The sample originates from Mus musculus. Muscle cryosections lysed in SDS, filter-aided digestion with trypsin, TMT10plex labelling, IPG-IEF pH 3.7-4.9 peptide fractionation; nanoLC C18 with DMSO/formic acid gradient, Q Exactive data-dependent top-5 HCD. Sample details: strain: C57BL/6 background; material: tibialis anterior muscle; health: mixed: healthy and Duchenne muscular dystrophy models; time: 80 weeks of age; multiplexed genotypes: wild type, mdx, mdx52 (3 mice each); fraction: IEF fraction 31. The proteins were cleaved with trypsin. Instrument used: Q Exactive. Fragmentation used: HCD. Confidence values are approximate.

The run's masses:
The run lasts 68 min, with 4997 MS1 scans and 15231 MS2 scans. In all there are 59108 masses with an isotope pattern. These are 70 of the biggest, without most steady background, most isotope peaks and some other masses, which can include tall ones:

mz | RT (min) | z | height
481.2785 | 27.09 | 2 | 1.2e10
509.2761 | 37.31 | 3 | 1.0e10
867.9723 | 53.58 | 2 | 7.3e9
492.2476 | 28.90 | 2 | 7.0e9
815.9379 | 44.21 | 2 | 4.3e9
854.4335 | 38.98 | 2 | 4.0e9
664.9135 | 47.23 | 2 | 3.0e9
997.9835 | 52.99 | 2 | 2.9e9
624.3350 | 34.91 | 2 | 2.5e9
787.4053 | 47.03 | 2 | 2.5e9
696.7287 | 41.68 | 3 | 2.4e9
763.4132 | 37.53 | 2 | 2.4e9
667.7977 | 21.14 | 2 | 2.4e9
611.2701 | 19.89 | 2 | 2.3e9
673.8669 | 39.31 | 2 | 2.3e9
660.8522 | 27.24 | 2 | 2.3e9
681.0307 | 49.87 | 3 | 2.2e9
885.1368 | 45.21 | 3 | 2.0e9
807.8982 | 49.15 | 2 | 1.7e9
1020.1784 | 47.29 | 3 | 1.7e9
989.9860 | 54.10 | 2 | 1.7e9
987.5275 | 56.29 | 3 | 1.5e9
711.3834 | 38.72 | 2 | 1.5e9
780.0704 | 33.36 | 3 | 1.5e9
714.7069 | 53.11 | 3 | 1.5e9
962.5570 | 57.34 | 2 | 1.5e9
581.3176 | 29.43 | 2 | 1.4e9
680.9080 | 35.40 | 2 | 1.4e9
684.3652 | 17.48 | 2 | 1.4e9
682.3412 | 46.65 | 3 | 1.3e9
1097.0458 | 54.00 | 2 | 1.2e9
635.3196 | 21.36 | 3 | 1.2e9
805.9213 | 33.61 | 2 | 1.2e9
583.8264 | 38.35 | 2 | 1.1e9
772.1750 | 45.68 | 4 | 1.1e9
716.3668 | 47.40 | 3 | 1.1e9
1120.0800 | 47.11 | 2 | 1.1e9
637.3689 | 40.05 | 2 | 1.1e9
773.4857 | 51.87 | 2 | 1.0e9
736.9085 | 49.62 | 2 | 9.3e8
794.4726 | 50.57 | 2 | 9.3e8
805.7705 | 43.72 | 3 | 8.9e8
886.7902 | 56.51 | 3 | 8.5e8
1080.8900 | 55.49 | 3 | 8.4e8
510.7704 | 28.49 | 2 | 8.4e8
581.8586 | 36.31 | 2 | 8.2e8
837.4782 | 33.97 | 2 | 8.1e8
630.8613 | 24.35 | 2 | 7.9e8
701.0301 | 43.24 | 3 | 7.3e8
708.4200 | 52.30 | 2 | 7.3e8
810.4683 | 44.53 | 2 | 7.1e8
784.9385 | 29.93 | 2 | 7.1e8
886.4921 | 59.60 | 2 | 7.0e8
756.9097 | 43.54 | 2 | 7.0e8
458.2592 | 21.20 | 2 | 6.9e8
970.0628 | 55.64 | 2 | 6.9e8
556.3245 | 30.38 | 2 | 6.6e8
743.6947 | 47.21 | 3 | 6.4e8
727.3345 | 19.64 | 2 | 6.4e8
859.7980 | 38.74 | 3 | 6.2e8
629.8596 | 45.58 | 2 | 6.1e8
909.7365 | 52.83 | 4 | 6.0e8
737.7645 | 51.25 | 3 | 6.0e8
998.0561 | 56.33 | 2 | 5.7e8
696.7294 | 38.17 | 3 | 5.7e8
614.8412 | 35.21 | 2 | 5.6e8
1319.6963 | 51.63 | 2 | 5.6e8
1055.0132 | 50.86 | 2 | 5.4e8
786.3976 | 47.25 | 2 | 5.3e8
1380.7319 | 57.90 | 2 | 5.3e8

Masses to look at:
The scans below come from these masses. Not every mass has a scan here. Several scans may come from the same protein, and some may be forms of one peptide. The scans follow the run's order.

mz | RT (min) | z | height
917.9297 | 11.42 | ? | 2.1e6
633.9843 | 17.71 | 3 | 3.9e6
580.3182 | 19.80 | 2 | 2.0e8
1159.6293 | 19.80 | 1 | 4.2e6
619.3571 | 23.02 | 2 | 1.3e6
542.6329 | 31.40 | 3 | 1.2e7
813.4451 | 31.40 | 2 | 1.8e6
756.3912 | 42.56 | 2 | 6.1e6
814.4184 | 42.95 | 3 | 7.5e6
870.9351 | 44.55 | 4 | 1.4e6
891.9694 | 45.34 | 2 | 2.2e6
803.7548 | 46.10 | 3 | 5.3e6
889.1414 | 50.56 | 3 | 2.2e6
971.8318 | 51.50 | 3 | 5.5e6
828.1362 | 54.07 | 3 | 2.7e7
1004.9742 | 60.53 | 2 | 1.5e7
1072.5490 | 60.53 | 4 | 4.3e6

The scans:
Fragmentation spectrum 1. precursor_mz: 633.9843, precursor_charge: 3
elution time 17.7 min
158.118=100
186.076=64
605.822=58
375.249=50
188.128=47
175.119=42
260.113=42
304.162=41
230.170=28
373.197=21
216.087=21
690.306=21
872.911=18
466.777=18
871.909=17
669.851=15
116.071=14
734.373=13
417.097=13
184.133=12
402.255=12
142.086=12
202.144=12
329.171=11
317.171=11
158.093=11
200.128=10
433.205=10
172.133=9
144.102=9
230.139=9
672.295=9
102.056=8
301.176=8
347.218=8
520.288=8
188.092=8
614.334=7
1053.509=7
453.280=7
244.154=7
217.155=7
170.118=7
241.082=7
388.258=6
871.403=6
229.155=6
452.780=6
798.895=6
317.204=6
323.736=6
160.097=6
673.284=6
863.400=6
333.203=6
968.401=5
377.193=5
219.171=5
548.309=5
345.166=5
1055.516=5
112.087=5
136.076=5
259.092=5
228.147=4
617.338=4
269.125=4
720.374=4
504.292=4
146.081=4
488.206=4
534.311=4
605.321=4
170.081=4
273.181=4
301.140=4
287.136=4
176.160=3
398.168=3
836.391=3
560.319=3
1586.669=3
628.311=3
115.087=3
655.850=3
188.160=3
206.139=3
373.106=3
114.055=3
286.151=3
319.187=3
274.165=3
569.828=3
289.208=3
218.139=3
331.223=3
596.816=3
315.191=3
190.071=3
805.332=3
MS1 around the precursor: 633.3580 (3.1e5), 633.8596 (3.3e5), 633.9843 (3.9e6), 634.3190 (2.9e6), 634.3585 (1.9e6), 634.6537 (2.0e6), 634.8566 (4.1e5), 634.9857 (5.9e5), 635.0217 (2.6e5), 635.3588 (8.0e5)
Peptide: [TMT6plex]-SK[TMT6plex]EEYDQEEER (prob. 99%)
Source protein: Cilia- and flagella-associated protein 36 (Cfap36, Q8C6E0)
Annotated peaks:
m/z 102.056: imm E
m/z 112.087: imm R-NH3
m/z 136.076: imm Y
m/z 158.093: y(1)-NH3
m/z 175.119: y(1)
m/z 230.170: cleaved tag
m/z 286.151: y(2)-H2O
m/z 287.136: y(2)-NH3
m/z 289.208: a(1)
m/z 304.162: y(2)
m/z 317.204: b(1)
m/z 402.255: b(3) 2+
m/z 433.205: y(3)
m/z 466.777: b(4) 2+
m/z 548.309: b(5) 2+
m/z 596.816: b(6)-H2O 2+
m/z 605.822: b(6) 2+
m/z 628.311: precursor-NH3 3+
m/z 669.851: b(7) 2+
m/z 672.295: y(5)-H2O
m/z 673.284: y(5)-NH3
m/z 690.306: y(5)
m/z 734.373: b(8) 2+
m/z 798.895: b(9) 2+
m/z 805.332: y(6)
m/z 968.401: y(7)

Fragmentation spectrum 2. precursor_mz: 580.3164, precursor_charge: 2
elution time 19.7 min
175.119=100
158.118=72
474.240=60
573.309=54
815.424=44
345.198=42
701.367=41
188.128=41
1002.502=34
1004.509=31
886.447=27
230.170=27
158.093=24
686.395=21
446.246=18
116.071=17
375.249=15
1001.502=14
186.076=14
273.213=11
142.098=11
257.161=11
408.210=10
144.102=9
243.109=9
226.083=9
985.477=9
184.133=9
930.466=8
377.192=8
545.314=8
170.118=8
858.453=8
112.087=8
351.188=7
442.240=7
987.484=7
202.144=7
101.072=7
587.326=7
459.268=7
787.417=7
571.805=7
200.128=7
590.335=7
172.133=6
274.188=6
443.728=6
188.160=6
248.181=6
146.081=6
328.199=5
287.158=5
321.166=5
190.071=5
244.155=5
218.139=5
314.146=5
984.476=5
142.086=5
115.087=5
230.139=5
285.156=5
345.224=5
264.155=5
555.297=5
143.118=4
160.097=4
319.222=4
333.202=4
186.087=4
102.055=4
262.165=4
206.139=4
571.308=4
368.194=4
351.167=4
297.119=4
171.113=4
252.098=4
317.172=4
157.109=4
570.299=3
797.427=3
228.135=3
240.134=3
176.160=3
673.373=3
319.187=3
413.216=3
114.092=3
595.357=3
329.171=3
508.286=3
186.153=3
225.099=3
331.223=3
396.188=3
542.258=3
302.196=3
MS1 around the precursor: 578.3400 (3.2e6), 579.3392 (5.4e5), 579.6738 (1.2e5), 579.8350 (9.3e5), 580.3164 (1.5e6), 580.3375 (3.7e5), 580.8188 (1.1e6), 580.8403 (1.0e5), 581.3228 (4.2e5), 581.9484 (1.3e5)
Peptide: [TMT6plex]-DEVQNAVR (prob. 99%)
Source protein: Collagen alpha-3(VI) chain (Col6a3, E9PWQ3)
Annotated peaks:
m/z 101.072: imm Q
m/z 102.055: imm E
m/z 112.087: imm R-NH3
m/z 143.118: int AV-CO
m/z 157.109: y(1)-H2O
m/z 158.093: y(1)-NH3
m/z 171.113: int AV
m/z 175.119: y(1)
m/z 186.087: int NA
m/z 228.135: int VQ
m/z 230.139: y(4) 2+
m/z 230.170: cleaved tag
m/z 243.109: int QN
m/z 257.161: y(2)-NH3
m/z 274.188: y(2)
m/z 285.156: int NAV
m/z 314.146: int QNA
m/z 328.199: y(3)-NH3
m/z 345.198: b(1)
m/z 345.224: y(3)
m/z 413.216: int VQNA
m/z 442.240: y(4)-NH3
m/z 446.246: a(2)
m/z 459.268: y(4)
m/z 474.240: b(2)
m/z 545.314: a(3)
m/z 555.297: b(3)-H2O
m/z 570.299: y(5)-NH3
m/z 571.308: precursor-H2O 2+
m/z 571.805: precursor-NH3 2+
m/z 573.309: b(3)
m/z 587.326: y(5)
m/z 673.373: a(4)
m/z 686.395: y(6)
m/z 701.367: b(4)
m/z 797.427: y(7)-H2O
m/z 858.453: a(6)
m/z 886.447: b(6)

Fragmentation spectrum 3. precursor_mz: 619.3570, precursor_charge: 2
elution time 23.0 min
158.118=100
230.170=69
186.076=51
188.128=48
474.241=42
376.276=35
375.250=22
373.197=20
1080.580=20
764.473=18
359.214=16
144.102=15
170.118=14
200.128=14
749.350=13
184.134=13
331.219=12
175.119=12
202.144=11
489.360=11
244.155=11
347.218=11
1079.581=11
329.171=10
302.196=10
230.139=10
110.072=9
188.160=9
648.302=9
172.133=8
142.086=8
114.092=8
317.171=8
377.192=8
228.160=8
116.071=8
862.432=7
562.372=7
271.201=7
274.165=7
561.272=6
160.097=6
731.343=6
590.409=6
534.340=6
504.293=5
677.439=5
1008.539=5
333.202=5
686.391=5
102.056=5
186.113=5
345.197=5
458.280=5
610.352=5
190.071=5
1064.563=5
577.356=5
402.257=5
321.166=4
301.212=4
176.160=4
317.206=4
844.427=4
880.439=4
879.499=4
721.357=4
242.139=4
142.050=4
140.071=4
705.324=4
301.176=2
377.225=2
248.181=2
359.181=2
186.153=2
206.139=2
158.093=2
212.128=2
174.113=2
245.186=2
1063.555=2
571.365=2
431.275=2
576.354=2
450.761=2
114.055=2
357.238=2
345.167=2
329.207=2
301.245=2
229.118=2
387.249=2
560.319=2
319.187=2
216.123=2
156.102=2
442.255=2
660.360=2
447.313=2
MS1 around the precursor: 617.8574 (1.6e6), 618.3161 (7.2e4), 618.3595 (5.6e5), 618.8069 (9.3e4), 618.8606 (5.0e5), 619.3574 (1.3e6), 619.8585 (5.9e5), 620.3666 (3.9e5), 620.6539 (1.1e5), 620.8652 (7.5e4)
Peptide: [TMT6plex]-EDSSTLK[TMT6plex] (prob. 99%)
Source protein: Elongator complex protein 1 (Elp1, Q7TT37)
Annotated peaks:
m/z 102.056: imm E
m/z 230.170: cleaved tag
m/z 331.219: a(1)
m/z 359.214: b(1)
m/z 376.276: y(1)
m/z 474.241: b(2)
m/z 489.360: y(2)
m/z 561.272: b(3)
m/z 590.409: y(3)
m/z 610.352: precursor-H2O 2+
m/z 648.302: b(4)
m/z 677.439: y(4)
m/z 721.357: a(5)
m/z 731.343: b(5)-H2O
m/z 749.350: b(5)
m/z 764.473: y(5)
m/z 844.427: b(6)-H2O
m/z 862.432: b(6)
m/z 879.499: y(6)

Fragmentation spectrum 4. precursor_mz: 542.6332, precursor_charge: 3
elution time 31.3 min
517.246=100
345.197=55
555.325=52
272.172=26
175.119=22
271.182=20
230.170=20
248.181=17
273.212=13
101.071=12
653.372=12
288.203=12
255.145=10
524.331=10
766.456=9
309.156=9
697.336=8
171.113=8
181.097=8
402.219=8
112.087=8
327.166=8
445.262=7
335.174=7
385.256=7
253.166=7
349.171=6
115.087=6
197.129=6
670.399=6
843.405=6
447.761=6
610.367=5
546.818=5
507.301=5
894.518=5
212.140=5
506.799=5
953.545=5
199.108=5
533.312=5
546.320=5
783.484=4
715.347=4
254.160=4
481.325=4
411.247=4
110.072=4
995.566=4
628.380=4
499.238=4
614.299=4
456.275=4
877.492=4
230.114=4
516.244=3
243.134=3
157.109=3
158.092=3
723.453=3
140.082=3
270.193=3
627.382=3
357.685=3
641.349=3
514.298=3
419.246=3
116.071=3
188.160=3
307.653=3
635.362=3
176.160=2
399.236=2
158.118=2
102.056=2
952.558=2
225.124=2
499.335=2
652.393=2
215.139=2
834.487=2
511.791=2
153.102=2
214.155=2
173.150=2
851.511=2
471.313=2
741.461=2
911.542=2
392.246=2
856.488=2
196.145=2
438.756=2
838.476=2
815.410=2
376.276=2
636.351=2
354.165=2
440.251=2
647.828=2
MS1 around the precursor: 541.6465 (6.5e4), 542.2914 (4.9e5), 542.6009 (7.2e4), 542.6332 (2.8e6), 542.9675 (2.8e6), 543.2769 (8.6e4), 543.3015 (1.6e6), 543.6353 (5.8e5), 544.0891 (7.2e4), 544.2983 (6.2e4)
Peptide: [TMT6plex]-DGDPTQIELRPR (prob. 99%)
Source protein: Voltage-dependent L-type calcium channel subunit alpha-1S (Cacna1s, Q02789)
Annotated peaks:
m/z 101.071: imm Q
m/z 102.056: imm E
m/z 112.087: imm R-NH3
m/z 157.109: y(1)-H2O
m/z 158.092: y(1)-NH3
m/z 171.113: int PT-CO
m/z 175.119: y(1)
m/z 181.097: int PT-H2O
m/z 199.108: int PT
m/z 215.139: int IE-CO
m/z 225.124: int IE-H2O
m/z 230.114: int TQ
m/z 230.170: cleaved tag
m/z 243.134: int IE
m/z 254.160: y(2)-H2O
m/z 255.145: y(2)-NH3
m/z 270.193: int LR
m/z 271.182: y(4) 2+
m/z 272.172: y(2)
m/z 309.156: int PTQ-H2O
m/z 327.166: int PTQ
m/z 345.197: b(1)
m/z 392.246: y(6) 2+
m/z 399.236: int ELR
m/z 402.219: b(2)
m/z 411.247: y(3)-NH3
m/z 440.251: int PTQI
m/z 447.761: y(7)-NH3 2+
m/z 456.275: y(7) 2+
m/z 499.238: b(3)-H2O
m/z 506.799: y(8) 2+
m/z 507.301: y(8) 2+ iso1
m/z 517.246: b(3)
m/z 524.331: y(4)-NH3
m/z 546.320: y(9)-H2O 2+
m/z 546.818: y(9)-H2O 2+ iso1
m/z 555.325: y(9) 2+
m/z 614.299: b(4)
m/z 641.349: y(11) 2+
m/z 652.393: y(5)-H2O
m/z 653.372: y(5)-NH3
m/z 670.399: y(5)
m/z 697.336: b(5)-H2O
m/z 715.347: b(5)
m/z 766.456: y(6)-NH3
m/z 783.484: y(6)
m/z 815.410: a(6)
m/z 843.405: b(6)
m/z 894.518: y(7)-NH3
m/z 911.542: y(7)
m/z 995.566: y(8)-NH3

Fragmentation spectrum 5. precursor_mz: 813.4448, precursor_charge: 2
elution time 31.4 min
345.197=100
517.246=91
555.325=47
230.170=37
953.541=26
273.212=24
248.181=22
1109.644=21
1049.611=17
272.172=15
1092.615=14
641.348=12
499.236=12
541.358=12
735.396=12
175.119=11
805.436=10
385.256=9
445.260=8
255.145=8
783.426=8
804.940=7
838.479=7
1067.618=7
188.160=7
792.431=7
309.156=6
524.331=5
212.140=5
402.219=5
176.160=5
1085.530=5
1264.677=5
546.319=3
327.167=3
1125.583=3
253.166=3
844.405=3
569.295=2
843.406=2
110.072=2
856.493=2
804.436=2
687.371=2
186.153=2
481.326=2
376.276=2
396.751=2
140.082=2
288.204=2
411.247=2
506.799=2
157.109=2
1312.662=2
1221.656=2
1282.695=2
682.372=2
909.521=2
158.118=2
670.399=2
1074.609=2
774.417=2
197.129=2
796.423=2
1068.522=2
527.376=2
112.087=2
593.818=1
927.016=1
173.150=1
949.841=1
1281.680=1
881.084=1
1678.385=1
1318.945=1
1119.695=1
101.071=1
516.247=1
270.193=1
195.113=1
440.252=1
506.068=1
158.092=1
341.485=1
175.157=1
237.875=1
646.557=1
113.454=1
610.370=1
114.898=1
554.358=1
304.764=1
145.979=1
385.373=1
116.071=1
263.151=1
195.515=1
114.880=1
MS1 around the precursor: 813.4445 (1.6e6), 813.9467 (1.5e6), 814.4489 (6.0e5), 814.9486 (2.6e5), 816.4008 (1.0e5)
Same neutral mass as scan 4, in a different charge state and at about the same time. Shared peaks include that scan's b(3), b(6), y(1), y(2), y(5), y(8) 2+, y(9) 2+ and y(11) 2+.
Peptide: [TMT6plex]-DGDPTQIELRPR (prob. 99%)
Source protein: Voltage-dependent L-type calcium channel subunit alpha-1S (Cacna1s, Q02789)
Annotated peaks:
m/z 101.071: imm Q
m/z 112.087: imm R-NH3
m/z 157.109: y(1)-H2O
m/z 158.092: y(1)-NH3
m/z 175.119: y(1)
m/z 230.170: cleaved tag
m/z 255.145: y(2)-NH3
m/z 270.193: int LR
m/z 272.172: y(2)
m/z 309.156: int PTQ-H2O
m/z 327.167: int PTQ
m/z 345.197: b(1)
m/z 402.219: b(2)
m/z 411.247: y(3)-NH3
m/z 440.252: int PTQI
m/z 499.236: b(3)-H2O
m/z 506.799: y(8) 2+
m/z 517.246: b(3)
m/z 524.331: y(4)-NH3
m/z 541.358: y(4)
m/z 546.319: y(9)-H2O 2+
m/z 555.325: y(9) 2+
m/z 569.295: int PTQIE
m/z 641.348: y(11) 2+
m/z 670.399: y(5)
m/z 804.436: precursor-H2O 2+
m/z 843.406: b(6)
m/z 1085.530: b(8)
m/z 1092.615: y(9)-NH3
m/z 1109.644: y(9)
m/z 1264.677: y(11)-NH3

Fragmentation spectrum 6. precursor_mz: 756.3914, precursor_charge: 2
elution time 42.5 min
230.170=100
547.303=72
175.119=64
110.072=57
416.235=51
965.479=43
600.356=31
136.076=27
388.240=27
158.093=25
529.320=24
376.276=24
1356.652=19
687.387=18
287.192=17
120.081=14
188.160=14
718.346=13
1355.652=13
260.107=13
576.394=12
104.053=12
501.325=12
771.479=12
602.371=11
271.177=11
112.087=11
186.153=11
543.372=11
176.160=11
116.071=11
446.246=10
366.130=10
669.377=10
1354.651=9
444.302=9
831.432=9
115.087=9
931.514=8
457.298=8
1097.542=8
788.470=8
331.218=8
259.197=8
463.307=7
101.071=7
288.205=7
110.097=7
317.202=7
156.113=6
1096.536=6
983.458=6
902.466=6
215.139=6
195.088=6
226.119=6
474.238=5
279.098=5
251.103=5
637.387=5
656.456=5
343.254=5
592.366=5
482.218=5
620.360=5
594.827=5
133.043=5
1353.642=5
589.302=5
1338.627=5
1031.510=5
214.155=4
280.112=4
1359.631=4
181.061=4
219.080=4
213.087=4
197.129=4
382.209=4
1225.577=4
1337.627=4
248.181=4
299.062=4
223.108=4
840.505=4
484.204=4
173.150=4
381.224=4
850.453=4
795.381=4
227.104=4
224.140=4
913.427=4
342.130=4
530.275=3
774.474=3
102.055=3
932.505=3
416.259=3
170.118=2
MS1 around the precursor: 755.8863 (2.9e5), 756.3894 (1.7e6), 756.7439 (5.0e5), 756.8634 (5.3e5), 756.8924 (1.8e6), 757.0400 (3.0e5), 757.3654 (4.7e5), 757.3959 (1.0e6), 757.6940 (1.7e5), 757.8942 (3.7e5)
Peptide: [TMT6plex]-GELASYDMQLR (prob. 99%)
Source protein: Isocitrate dehydrogenase [NAD] subunit, mitochondrial (Idh3b, Q91VA7)
Annotated peaks:
m/z 101.071: imm Q
m/z 102.055: imm E
m/z 104.053: imm M
m/z 112.087: imm R-NH3
m/z 136.076: imm Y
m/z 158.093: y(1)-NH3
m/z 175.119: y(1)
m/z 223.108: int SY-CO
m/z 230.170: cleaved tag
m/z 251.103: int SY
m/z 259.197: a(1)
m/z 260.107: int MQ
m/z 271.177: y(2)-NH3
m/z 279.098: int YD
m/z 287.192: b(1)
m/z 288.205: y(2)
m/z 366.130: int SYD
m/z 388.240: a(2)
m/z 416.235: b(2)
m/z 416.259: y(3)
m/z 501.325: a(3)
m/z 529.320: b(3)
m/z 530.275: y(4)-NH3
m/z 547.303: y(4)
m/z 600.356: b(4)
m/z 669.377: b(5)-H2O
m/z 687.387: b(5)
m/z 850.453: b(6)
m/z 965.479: b(7)
m/z 983.458: y(8)

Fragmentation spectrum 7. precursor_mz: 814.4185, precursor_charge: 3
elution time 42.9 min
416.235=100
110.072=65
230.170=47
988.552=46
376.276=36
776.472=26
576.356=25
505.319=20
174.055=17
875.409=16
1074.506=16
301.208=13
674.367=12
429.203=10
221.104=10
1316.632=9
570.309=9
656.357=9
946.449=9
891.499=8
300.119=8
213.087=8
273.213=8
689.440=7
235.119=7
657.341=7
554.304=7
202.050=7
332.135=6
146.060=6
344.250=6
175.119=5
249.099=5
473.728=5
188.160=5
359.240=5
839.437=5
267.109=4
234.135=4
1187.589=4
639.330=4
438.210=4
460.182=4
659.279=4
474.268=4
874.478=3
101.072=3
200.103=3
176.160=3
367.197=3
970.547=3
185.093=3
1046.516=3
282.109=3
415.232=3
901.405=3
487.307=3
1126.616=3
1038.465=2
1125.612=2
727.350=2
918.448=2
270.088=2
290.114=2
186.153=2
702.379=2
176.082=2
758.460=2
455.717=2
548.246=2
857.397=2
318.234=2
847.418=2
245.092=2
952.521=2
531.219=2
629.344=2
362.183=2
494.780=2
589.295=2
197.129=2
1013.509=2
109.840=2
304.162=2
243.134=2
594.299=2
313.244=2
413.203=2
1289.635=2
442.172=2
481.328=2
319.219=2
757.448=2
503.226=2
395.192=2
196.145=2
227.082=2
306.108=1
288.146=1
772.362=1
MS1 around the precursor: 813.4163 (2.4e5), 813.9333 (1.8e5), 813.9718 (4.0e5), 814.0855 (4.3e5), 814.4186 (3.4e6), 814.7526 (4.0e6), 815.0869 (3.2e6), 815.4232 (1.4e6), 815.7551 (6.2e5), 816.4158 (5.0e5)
Peptide: [TMT6plex]-ADPGSW[Dioxidation]AQLEHPDSLAEK[TMT6plex] (prob. 90%)
Source protein: Integrin beta-1-binding protein 2 (Itgb1bp2, Q9R000)
Annotated peaks:
m/z 101.072: imm Q
m/z 110.072: imm H
m/z 185.093: int DP-CO
m/z 200.103: int AQ
m/z 213.087: int DP
m/z 230.170: cleaved tag
m/z 235.119: int HP
m/z 243.134: int LE
m/z 249.099: int EH-H2O
m/z 267.109: int EH
m/z 273.213: a(1)
m/z 282.109: int PDS-H2O
m/z 290.114: int W[Dioxidation]A
m/z 300.119: int PDS
m/z 301.208: b(1)
m/z 306.108: int SW[Dioxidation]
m/z 376.276: y(1)
m/z 413.203: int PDSL
m/z 416.235: b(2)
m/z 460.182: int PGSW[Dioxidation]
m/z 487.307: y(2)-H2O
m/z 494.780: y(7) 2+
m/z 505.319: y(2)
m/z 531.219: int PGSW[Dioxidation]A
m/z 554.304: y(8)-H2O 2+
m/z 570.309: b(4)
m/z 576.356: y(3)
m/z 629.344: a(5)
m/z 639.330: b(5)-H2O
m/z 657.341: b(5)
m/z 659.279: int PGSW[Dioxidation]AQ
m/z 689.440: y(4)
m/z 727.350: b(11) 2+
m/z 758.460: y(5)-H2O
m/z 776.472: y(5)
m/z 847.418: a(6)
m/z 857.397: b(6)-H2O
m/z 874.478: y(6)-NH3
m/z 875.409: b(6)
m/z 891.499: y(6)
m/z 918.448: a(7)
m/z 946.449: b(7)
m/z 970.547: y(7)-H2O
m/z 988.552: y(7)
m/z 1013.509: y(16) 2+
m/z 1046.516: a(8)
m/z 1074.506: b(8)
m/z 1125.612: y(8)
m/z 1126.616: y(8) iso1
m/z 1187.589: b(9)
m/z 1316.632: b(10)

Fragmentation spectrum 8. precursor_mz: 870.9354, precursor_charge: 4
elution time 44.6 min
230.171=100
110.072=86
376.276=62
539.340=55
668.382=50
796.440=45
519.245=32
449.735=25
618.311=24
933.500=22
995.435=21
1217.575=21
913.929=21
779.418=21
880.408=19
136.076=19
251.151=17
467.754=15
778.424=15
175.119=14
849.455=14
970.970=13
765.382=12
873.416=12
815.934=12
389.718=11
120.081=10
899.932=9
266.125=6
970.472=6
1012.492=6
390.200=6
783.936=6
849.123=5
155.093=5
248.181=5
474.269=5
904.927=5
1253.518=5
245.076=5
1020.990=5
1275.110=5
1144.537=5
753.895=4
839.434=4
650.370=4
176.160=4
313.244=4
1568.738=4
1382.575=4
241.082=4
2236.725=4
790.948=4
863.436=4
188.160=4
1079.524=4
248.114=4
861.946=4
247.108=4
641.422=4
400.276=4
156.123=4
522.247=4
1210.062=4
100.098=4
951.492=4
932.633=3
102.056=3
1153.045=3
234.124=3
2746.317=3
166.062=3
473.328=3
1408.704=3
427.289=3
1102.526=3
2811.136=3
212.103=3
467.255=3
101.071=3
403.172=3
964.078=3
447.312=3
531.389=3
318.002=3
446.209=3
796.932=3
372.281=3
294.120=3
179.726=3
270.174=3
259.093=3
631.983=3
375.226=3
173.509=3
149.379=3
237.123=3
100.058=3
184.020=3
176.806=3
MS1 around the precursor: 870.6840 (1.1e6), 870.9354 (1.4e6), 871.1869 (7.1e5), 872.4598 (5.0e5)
Peptide: [TMT6plex]-C[Carbamidomethyl]EVFDDEEESK[TMT6plex]LTYTEIHQEYK[TMT6plex] via the M+1 peak (prob. 99%)
Source protein: Cilia- and flagella-associated protein 36 (Cfap36, Q8C6E0)
Annotated peaks:
m/z 101.071: imm Q
m/z 102.056: imm E
m/z 110.072: imm H
m/z 120.081: imm F
m/z 136.076: imm Y
m/z 230.171: cleaved tag
m/z 241.082: int EE-H2O
m/z 245.076: int DE
m/z 251.151: int IH
m/z 259.093: int EE
m/z 266.125: int HQ
m/z 270.174: y(2) 2+
m/z 376.276: y(1)
m/z 389.718: y(4)-H2O 2+
m/z 390.200: b(1)
m/z 467.255: y(5) 2+
m/z 467.754: y(5) 2+ iso1
m/z 519.245: b(2)
m/z 539.340: y(2)
m/z 618.311: b(3)
m/z 650.370: y(3)-H2O
m/z 668.382: y(3)
m/z 765.382: b(4)
m/z 778.424: y(4)-H2O
m/z 779.418: y(4)-NH3
m/z 796.440: y(4)
m/z 880.408: b(5)
m/z 904.927: b(11)-H2O 2+
m/z 913.929: b(11) 2+
m/z 933.500: y(5)
m/z 970.472: b(12) 2+
m/z 970.970: b(12) 2+ iso1
m/z 995.435: b(6)
m/z 1012.492: b(13)-NH3 2+
m/z 1020.990: b(13) 2+
m/z 1102.526: b(14) 2+
m/z 1144.537: b(15)-NH3 2+
m/z 1153.045: b(15) 2+
m/z 1217.575: b(16) 2+
m/z 1253.518: b(8)
m/z 1382.575: b(9)

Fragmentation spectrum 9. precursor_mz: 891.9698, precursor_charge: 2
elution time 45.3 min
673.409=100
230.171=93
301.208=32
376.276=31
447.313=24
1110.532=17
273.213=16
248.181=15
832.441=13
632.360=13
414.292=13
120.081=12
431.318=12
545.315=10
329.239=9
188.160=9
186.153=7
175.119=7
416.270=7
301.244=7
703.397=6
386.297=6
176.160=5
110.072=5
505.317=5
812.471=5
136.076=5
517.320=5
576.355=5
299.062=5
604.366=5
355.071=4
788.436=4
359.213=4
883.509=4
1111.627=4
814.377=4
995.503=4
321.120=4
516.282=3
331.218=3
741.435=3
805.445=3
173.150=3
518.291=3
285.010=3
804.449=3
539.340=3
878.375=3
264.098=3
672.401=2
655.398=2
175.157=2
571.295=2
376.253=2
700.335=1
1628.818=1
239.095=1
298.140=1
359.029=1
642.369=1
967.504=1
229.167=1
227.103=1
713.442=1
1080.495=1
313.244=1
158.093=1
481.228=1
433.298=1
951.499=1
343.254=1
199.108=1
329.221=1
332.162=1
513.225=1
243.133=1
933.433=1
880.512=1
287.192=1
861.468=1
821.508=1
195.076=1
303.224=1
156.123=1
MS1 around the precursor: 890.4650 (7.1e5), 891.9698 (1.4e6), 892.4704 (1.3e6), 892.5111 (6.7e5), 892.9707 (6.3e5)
Peptide: [TMT6plex]-AIW[Dioxidation]AEYDPEAK[TMT6plex] (prob. 90%)
Source protein: Voltage-dependent L-type calcium channel subunit alpha-1S (Cacna1s, Q02789)
Annotated peaks:
m/z 136.076: imm Y
m/z 199.108: int PE-CO
m/z 227.103: int PE
m/z 230.171: cleaved tag
m/z 273.213: a(1)
m/z 298.140: int PEA
m/z 301.208: b(1)
m/z 332.162: int IW[Dioxidation]
m/z 376.276: y(1)
m/z 386.297: a(2)
m/z 414.292: b(2)
m/z 447.313: y(2)
m/z 576.355: y(3)
m/z 604.366: a(3)
m/z 632.360: b(3)
m/z 655.398: y(4)-H2O
m/z 673.409: y(4)
m/z 703.397: b(4)
m/z 788.436: y(5)
m/z 804.449: a(5)
m/z 832.441: b(5)
m/z 951.499: y(6)
m/z 967.504: a(6)
m/z 995.503: b(6)
m/z 1110.532: b(7)

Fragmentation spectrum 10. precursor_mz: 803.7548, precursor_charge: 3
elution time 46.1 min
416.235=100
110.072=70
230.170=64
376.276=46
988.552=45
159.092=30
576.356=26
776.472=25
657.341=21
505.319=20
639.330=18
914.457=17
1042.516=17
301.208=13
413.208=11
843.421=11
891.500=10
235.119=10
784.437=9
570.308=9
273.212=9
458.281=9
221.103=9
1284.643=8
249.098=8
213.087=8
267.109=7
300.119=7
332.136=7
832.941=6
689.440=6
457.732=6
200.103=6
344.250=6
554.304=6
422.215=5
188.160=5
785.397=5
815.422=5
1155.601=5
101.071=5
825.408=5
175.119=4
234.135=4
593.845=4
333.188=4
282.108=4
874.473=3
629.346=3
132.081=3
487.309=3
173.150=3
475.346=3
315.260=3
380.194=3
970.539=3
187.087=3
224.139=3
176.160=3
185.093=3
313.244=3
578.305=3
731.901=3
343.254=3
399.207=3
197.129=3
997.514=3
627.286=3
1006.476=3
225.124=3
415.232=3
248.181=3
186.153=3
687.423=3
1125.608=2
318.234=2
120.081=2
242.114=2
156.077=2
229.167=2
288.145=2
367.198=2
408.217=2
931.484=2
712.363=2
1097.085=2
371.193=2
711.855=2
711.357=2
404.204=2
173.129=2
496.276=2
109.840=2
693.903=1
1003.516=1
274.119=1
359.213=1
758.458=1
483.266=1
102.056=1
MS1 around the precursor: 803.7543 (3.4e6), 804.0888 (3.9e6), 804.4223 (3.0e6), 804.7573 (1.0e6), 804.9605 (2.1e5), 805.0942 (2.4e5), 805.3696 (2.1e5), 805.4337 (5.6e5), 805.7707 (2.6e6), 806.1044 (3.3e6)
Against scan 7, this peptide measures about 31.99 Da lighter. Recurring here: scan 7's y(1), y(2), y(3), y(4), y(5), y(6), y(7) and y(8). Moved by the same mass: scan 7's b(6) to 843.421, b(7) to 914.457, b(8) to 1042.516, b(9) to 1155.601, b(10) to 1284.643.
Peptide: [TMT6plex]-ADPGSWAQLEHPDSLAEK[TMT6plex] (prob. 99%)
Source protein: Integrin beta-1-binding protein 2 (Itgb1bp2, Q9R000)
Annotated peaks:
m/z 101.071: imm Q
m/z 102.056: imm E
m/z 110.072: imm H
m/z 159.092: imm W
m/z 185.093: int DP-CO
m/z 200.103: int AQ
m/z 213.087: int DP
m/z 230.170: cleaved tag
m/z 235.119: int HP
m/z 242.114: int PGS
m/z 249.098: int EH-H2O
m/z 267.109: int EH
m/z 273.212: a(1)
m/z 274.119: int SW
m/z 282.108: int PDS-H2O
m/z 300.119: int PDS
m/z 301.208: b(1)
m/z 371.193: int QLE
m/z 376.276: y(1)
m/z 380.194: int LEH
m/z 416.235: b(2)
m/z 487.309: y(2)-H2O
m/z 505.319: y(2)
m/z 554.304: y(8)-H2O 2+
m/z 570.308: b(4)
m/z 576.356: y(3)
m/z 627.286: int PGSWAQ
m/z 629.346: a(5)
m/z 639.330: b(5)-H2O
m/z 657.341: b(5)
m/z 689.440: y(4)
m/z 711.357: b(11) 2+
m/z 711.855: b(11) 2+ iso1
m/z 758.458: y(5)-H2O
m/z 776.472: y(5)
m/z 815.422: a(6)
m/z 825.408: b(6)-H2O
m/z 843.421: b(6)
m/z 874.473: y(6)-NH3
m/z 891.500: y(6)
m/z 914.457: b(7)
m/z 970.539: y(7)-H2O
m/z 988.552: y(7)
m/z 997.514: y(16) 2+
m/z 1042.516: b(8)
m/z 1125.608: y(8)
m/z 1155.601: b(9)
m/z 1284.643: b(10)

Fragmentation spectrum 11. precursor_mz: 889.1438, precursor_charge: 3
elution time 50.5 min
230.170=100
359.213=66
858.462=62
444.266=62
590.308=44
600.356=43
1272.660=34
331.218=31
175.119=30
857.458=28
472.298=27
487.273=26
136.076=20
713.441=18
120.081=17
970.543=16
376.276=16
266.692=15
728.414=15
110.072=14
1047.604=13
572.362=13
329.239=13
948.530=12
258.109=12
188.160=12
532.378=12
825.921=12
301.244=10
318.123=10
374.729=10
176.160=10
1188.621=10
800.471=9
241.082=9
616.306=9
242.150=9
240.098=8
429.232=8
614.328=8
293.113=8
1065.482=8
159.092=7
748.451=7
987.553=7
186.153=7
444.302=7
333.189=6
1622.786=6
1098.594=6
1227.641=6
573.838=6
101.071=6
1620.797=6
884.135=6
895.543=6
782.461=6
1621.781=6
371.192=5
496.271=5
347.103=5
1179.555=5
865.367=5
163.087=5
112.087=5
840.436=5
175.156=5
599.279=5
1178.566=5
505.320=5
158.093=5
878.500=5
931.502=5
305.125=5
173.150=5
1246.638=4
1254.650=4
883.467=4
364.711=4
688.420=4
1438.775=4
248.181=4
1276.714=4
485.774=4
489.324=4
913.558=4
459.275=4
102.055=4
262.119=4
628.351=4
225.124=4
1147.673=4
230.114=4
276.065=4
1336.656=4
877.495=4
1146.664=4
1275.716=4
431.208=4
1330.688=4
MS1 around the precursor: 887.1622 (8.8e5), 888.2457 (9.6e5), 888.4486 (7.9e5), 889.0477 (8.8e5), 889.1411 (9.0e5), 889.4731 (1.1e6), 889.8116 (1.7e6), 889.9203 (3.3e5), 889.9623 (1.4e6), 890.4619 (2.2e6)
Peptide: [TMT6plex]-ELQQELQEYEVVAESEK[TMT6plex]R (prob. 99%)
Source protein: Synapse-associated protein 1 (Syap1, Q9D5V6)
Annotated peaks:
m/z 101.071: imm Q
m/z 102.055: imm E
m/z 112.087: imm R-NH3
m/z 136.076: imm Y
m/z 158.093: y(1)-NH3
m/z 175.119: y(1)
m/z 230.170: cleaved tag
m/z 266.692: y(2) 2+
m/z 359.213: b(1)
m/z 371.192: int QEL
m/z 374.729: y(4) 2+
m/z 444.302: a(2)
m/z 472.298: b(2)
m/z 532.378: y(2)
m/z 572.362: a(3)
m/z 573.838: y(8) 2+
m/z 600.356: b(3)
m/z 728.414: b(4)
m/z 748.451: y(4)
m/z 840.436: b(5)-NH3
m/z 857.458: b(5)
m/z 877.495: y(5)
m/z 883.467: precursor-NH3 3+
m/z 931.502: y(6)-NH3
m/z 948.530: y(6)
m/z 970.543: b(6)
m/z 1047.604: y(7)
m/z 1098.594: b(7)
m/z 1146.664: y(8)
m/z 1147.673: y(8) iso1
m/z 1227.641: b(8)
m/z 1275.716: y(9)
m/z 1276.714: y(9) iso1
m/z 1438.775: y(10)

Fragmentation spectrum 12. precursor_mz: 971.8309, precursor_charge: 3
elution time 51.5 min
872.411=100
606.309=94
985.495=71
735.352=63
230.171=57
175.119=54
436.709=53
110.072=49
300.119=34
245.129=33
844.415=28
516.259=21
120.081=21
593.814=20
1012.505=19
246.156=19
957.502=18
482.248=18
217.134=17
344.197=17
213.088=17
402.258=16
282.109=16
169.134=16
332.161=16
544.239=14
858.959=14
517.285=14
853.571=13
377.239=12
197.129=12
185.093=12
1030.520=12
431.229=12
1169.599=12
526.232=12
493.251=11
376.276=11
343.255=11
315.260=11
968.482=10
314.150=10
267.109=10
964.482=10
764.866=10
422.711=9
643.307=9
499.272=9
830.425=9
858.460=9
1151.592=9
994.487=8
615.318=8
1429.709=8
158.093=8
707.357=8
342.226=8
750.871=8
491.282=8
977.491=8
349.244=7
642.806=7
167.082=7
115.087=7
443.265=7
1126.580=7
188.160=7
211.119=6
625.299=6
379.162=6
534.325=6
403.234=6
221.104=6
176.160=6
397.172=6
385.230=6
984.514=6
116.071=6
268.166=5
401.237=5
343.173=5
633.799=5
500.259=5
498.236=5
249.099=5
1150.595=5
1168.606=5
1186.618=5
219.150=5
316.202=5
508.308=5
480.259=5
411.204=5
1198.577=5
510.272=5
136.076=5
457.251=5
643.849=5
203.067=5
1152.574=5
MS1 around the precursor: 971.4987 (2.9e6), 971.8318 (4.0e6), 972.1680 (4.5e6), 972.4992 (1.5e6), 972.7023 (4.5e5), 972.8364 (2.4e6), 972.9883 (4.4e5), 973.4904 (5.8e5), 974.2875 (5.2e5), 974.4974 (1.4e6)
Peptide: [TMT6plex]-FNDEHIPDSPFVVPVASLSDDARR via the M+1 peak (prob. 99%)
Source protein: Filamin-C (Flnc, Q8VHX6)
Annotated peaks:
m/z 110.072: imm H
m/z 120.081: imm F
m/z 158.093: y(1)-NH3
m/z 167.082: int SP-H2O
m/z 169.134: int VP-CO
m/z 175.119: y(1)
m/z 185.093: int SP
m/z 197.129: int VP
m/z 203.067: int DS
m/z 213.088: int PD
m/z 217.134: int PF-CO
m/z 230.171: cleaved tag
m/z 245.129: int PF
m/z 249.099: int EH-H2O
m/z 267.109: int EH
m/z 268.166: int PVA
m/z 282.109: int PDS-H2O
m/z 300.119: int PDS
m/z 314.150: int SPF-H2O
m/z 332.161: int SPF
m/z 343.173: int DAR
m/z 344.197: int PFV
m/z 349.244: a(1)
m/z 377.239: b(1)
m/z 385.230: y(3)-NH3
m/z 397.172: int PDSP
m/z 402.258: y(3)
m/z 431.229: int SPFV
m/z 436.709: b(5) 2+
m/z 443.265: int PFVV
m/z 491.282: b(2)
m/z 493.251: b(6) 2+
m/z 499.272: y(4)-H2O
m/z 500.259: y(4)-NH3
m/z 517.285: y(4)
m/z 544.239: int PDSPF
m/z 593.814: y(11) 2+
m/z 606.309: b(3)
m/z 633.799: b(9)-H2O 2+
m/z 642.806: b(9) 2+
m/z 643.307: int PDSPFV
m/z 707.357: a(4)
m/z 735.352: b(4)
m/z 764.866: b(11) 2+
m/z 844.415: a(5)
m/z 858.460: y(16) 2+
m/z 858.959: y(16) 2+ iso1
m/z 872.411: b(5)
m/z 957.502: a(6)
m/z 985.495: b(6)
m/z 1168.606: y(11)-H2O
m/z 1169.599: y(11)-NH3
m/z 1186.618: y(11)

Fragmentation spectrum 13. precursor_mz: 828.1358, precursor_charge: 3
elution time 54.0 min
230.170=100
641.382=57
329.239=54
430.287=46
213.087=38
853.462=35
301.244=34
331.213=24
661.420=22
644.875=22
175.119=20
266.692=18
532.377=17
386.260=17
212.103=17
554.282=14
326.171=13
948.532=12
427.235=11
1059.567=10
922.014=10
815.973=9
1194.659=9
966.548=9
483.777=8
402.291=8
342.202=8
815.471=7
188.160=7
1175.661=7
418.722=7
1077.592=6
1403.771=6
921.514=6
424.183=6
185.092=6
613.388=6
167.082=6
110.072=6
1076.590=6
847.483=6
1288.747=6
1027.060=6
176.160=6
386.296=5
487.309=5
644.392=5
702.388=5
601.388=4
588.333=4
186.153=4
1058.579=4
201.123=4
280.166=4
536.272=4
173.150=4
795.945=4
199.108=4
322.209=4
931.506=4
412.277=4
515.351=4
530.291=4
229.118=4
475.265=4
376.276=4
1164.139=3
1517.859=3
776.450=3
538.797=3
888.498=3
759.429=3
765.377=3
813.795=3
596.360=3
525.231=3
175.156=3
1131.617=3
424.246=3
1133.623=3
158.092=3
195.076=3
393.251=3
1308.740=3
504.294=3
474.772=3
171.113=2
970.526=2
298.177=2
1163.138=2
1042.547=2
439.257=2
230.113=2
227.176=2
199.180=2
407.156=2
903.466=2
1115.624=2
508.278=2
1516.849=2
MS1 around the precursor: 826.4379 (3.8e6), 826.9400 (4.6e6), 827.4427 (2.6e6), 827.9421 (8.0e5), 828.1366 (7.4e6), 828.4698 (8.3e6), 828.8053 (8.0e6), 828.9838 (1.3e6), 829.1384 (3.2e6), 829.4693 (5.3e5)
Peptide: [TMT6plex]-VTPNPDLLDLVQTADEK[TMT6plex]R (prob. 99%)
Source protein: Synaptopodin (Synpo, Q8CC35)
Annotated peaks:
m/z 158.092: y(1)-NH3
m/z 171.113: int TP-CO
m/z 175.119: y(1)
m/z 185.092: int PD-CO
m/z 199.108: int TP
m/z 199.180: int LL-CO
m/z 201.123: int DL-CO
m/z 212.103: int PN
m/z 213.087: int PD
m/z 227.176: int LL
m/z 229.118: int DL
m/z 230.113: int QT
m/z 230.170: cleaved tag
m/z 266.692: y(2) 2+
m/z 301.244: a(1)
m/z 322.209: y(3)-H2O 2+
m/z 326.171: int PDL
m/z 329.239: b(1)
m/z 331.213: y(3) 2+
m/z 342.202: int DLL
m/z 402.291: a(2)
m/z 412.277: b(2)-H2O
m/z 424.183: int PNPD
m/z 424.246: y(5) 2+
m/z 430.287: b(2)
m/z 439.257: int PDLL
m/z 474.772: y(6) 2+
m/z 487.309: int EK[TMT6plex]
m/z 515.351: y(2)-NH3
m/z 530.291: y(7)-NH3 2+
m/z 532.377: y(2)
m/z 538.797: y(7) 2+
m/z 554.282: int PDLLD
m/z 588.333: y(8) 2+
m/z 613.388: a(4)
m/z 641.382: b(4)
m/z 644.392: y(3)-NH3
m/z 644.875: y(9) 2+
m/z 661.420: y(3)
m/z 702.388: y(10) 2+
m/z 776.450: y(4)
m/z 815.471: y(12) 2+
m/z 815.973: y(12) 2+ iso1
m/z 847.483: y(5)
m/z 853.462: b(6)
m/z 921.514: y(14) 2+
m/z 922.014: y(14) 2+ iso1
m/z 931.506: y(6)-NH3
m/z 948.532: y(6)
m/z 966.548: b(7)
m/z 1027.060: y(16) 2+
m/z 1058.579: y(7)-H2O
m/z 1059.567: y(7)-NH3
m/z 1076.590: y(7)
m/z 1077.592: y(17) 2+
m/z 1175.661: y(8)
m/z 1194.659: b(9)
m/z 1288.747: y(9)
m/z 1403.771: y(10)
m/z 1516.849: y(11)
m/z 1517.859: y(11) iso1

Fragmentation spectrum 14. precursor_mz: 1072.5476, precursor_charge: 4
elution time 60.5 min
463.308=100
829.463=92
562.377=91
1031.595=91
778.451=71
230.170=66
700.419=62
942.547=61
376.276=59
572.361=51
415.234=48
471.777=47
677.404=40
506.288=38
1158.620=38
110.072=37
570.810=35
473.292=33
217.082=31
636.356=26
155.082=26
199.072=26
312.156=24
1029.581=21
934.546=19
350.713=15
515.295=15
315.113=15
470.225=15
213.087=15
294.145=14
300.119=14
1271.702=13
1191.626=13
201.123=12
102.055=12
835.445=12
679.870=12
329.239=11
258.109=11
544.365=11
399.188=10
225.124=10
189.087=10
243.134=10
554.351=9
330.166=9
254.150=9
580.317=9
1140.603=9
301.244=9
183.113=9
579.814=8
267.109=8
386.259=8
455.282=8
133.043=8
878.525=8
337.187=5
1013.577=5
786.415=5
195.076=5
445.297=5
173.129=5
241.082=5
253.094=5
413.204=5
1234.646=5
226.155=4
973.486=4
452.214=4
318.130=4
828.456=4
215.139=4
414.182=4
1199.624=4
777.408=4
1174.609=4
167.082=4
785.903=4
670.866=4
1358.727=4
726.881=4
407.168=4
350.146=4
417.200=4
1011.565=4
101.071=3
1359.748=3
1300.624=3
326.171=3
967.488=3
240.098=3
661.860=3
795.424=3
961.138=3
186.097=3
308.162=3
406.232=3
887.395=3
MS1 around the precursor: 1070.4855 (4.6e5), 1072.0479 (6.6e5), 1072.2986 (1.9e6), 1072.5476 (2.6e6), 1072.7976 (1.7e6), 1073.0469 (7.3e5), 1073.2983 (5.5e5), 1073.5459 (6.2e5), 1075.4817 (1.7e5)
Peptide: [TMT6plex]-VGSVQELSELSETVLETLHDAM[Oxidation]HETLC[Carbamidomethyl]PGVTDVSK[TMT6plex] via the M+2 peak (prob. 90%)
Source protein: Collagen alpha-3(VI) chain (Col6a3, E9PWQ3)
Annotated peaks:
m/z 101.071: imm Q
m/z 102.055: imm E
m/z 110.072: imm H
m/z 133.043: imm C(cam)
m/z 155.082: int PG
m/z 173.129: int LS-CO
m/z 183.113: int LS-H2O
m/z 189.087: int SE-CO
m/z 199.072: int SE-H2O
m/z 201.123: int LS
m/z 215.139: int TL
m/z 217.082: int SE
m/z 225.124: int EL-H2O
m/z 230.170: cleaved tag
m/z 240.098: int QE-H2O
m/z 243.134: int EL
m/z 253.094: int HD
m/z 254.150: int PGV
m/z 258.109: int QE
m/z 267.109: int HE
m/z 300.119: int SET-H2O
m/z 301.244: a(1)
m/z 312.156: int ELS-H2O
m/z 315.113: int C[Carbamidomethyl]PG
m/z 318.130: int SET
m/z 329.239: b(1)
m/z 330.166: int ELS
m/z 376.276: y(1)
m/z 386.259: b(2)
m/z 414.182: int C[Carbamidomethyl]PGV
m/z 417.200: int SELS
m/z 445.297: a(3)
m/z 455.282: b(3)-H2O
m/z 463.308: y(2)
m/z 470.225: int PGVTD
m/z 473.292: b(3)
m/z 544.365: y(3)-H2O
m/z 554.351: b(4)-H2O
m/z 562.377: y(3)
m/z 572.361: b(4)
m/z 677.404: y(4)
m/z 700.419: b(5)
m/z 778.451: y(5)
m/z 829.463: b(6)
m/z 934.546: y(7)
m/z 942.547: b(7)
m/z 1011.565: b(8)-H2O
m/z 1013.577: y(8)-H2O
m/z 1029.581: b(8)
m/z 1031.595: y(8)
m/z 1140.603: b(9)-H2O
m/z 1158.620: b(9)
m/z 1174.609: y(9)-NH3
m/z 1191.626: y(9)
m/z 1271.702: b(10)
m/z 1358.727: b(11)

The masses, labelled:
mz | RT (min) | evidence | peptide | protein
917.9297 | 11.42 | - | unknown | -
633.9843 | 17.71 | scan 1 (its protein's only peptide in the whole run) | [TMT6plex]-SK[TMT6plex]EEYDQEEER | Cfap36 (rests on one peptide)
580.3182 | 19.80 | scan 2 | [TMT6plex]-DEVQNAVR | Col6a3
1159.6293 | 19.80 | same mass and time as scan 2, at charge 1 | [TMT6plex]-DEVQNAVR | Col6a3
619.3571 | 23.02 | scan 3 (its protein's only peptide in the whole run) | [TMT6plex]-EDSSTLK[TMT6plex] | Elp1 (rests on one peptide)
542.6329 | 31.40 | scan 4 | [TMT6plex]-DGDPTQIELRPR | Cacna1s
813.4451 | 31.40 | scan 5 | [TMT6plex]-DGDPTQIELRPR | Cacna1s
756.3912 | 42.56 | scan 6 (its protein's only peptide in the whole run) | [TMT6plex]-GELASYDMQLR | Idh3b (rests on one peptide)
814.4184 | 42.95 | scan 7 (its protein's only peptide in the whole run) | [TMT6plex]-ADPGSW[Dioxidation]AQLEHPDSLAEK[TMT6plex] | Itgb1bp2 (rests on one peptide)
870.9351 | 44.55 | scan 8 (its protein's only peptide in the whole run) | [TMT6plex]-C[Carbamidomethyl]EVFDDEEESK[TMT6plex]LTYTEIHQEYK[TMT6plex] via the M+1 peak | Cfap36 (rests on one peptide)
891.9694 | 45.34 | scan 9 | [TMT6plex]-AIW[Dioxidation]AEYDPEAK[TMT6plex] | Cacna1s
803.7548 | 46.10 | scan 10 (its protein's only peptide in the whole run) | [TMT6plex]-ADPGSWAQLEHPDSLAEK[TMT6plex] | Itgb1bp2 (rests on one peptide)
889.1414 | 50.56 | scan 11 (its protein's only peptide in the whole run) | [TMT6plex]-ELQQELQEYEVVAESEK[TMT6plex]R | Syap1 (rests on one peptide)
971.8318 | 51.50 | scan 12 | [TMT6plex]-FNDEHIPDSPFVVPVASLSDDARR via the M+1 peak | Flnc
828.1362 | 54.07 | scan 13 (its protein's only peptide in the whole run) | [TMT6plex]-VTPNPDLLDLVQTADEK[TMT6plex]R | Synpo (rests on one peptide)
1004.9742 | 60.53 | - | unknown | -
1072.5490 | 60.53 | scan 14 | [TMT6plex]-VGSVQELSELSETVLETLHDAM[Oxidation]HETLC[Carbamidomethyl]PGVTDVSK[TMT6plex] via the M+2 peak | Col6a3

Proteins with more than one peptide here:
- Scans 1 and 8: 2 peptides of Cilia- and flagella-associated protein 36 (Cfap36, Q8C6E0). These scans cover residues 37-58 and 164-174 of its 343 residues.
- Scans 2 and 14: 2 peptides of Collagen alpha-3(VI) chain (Col6a3, E9PWQ3). These scans cover residues 1290-1297 and 1796-1830 of its 3284 residues.
- Scans 4, 5 and 9: 2 peptides of Voltage-dependent L-type calcium channel subunit alpha-1S (Cacna1s, Q02789). These scans cover residues 977-988 and 1404-1414 of its 1852 residues.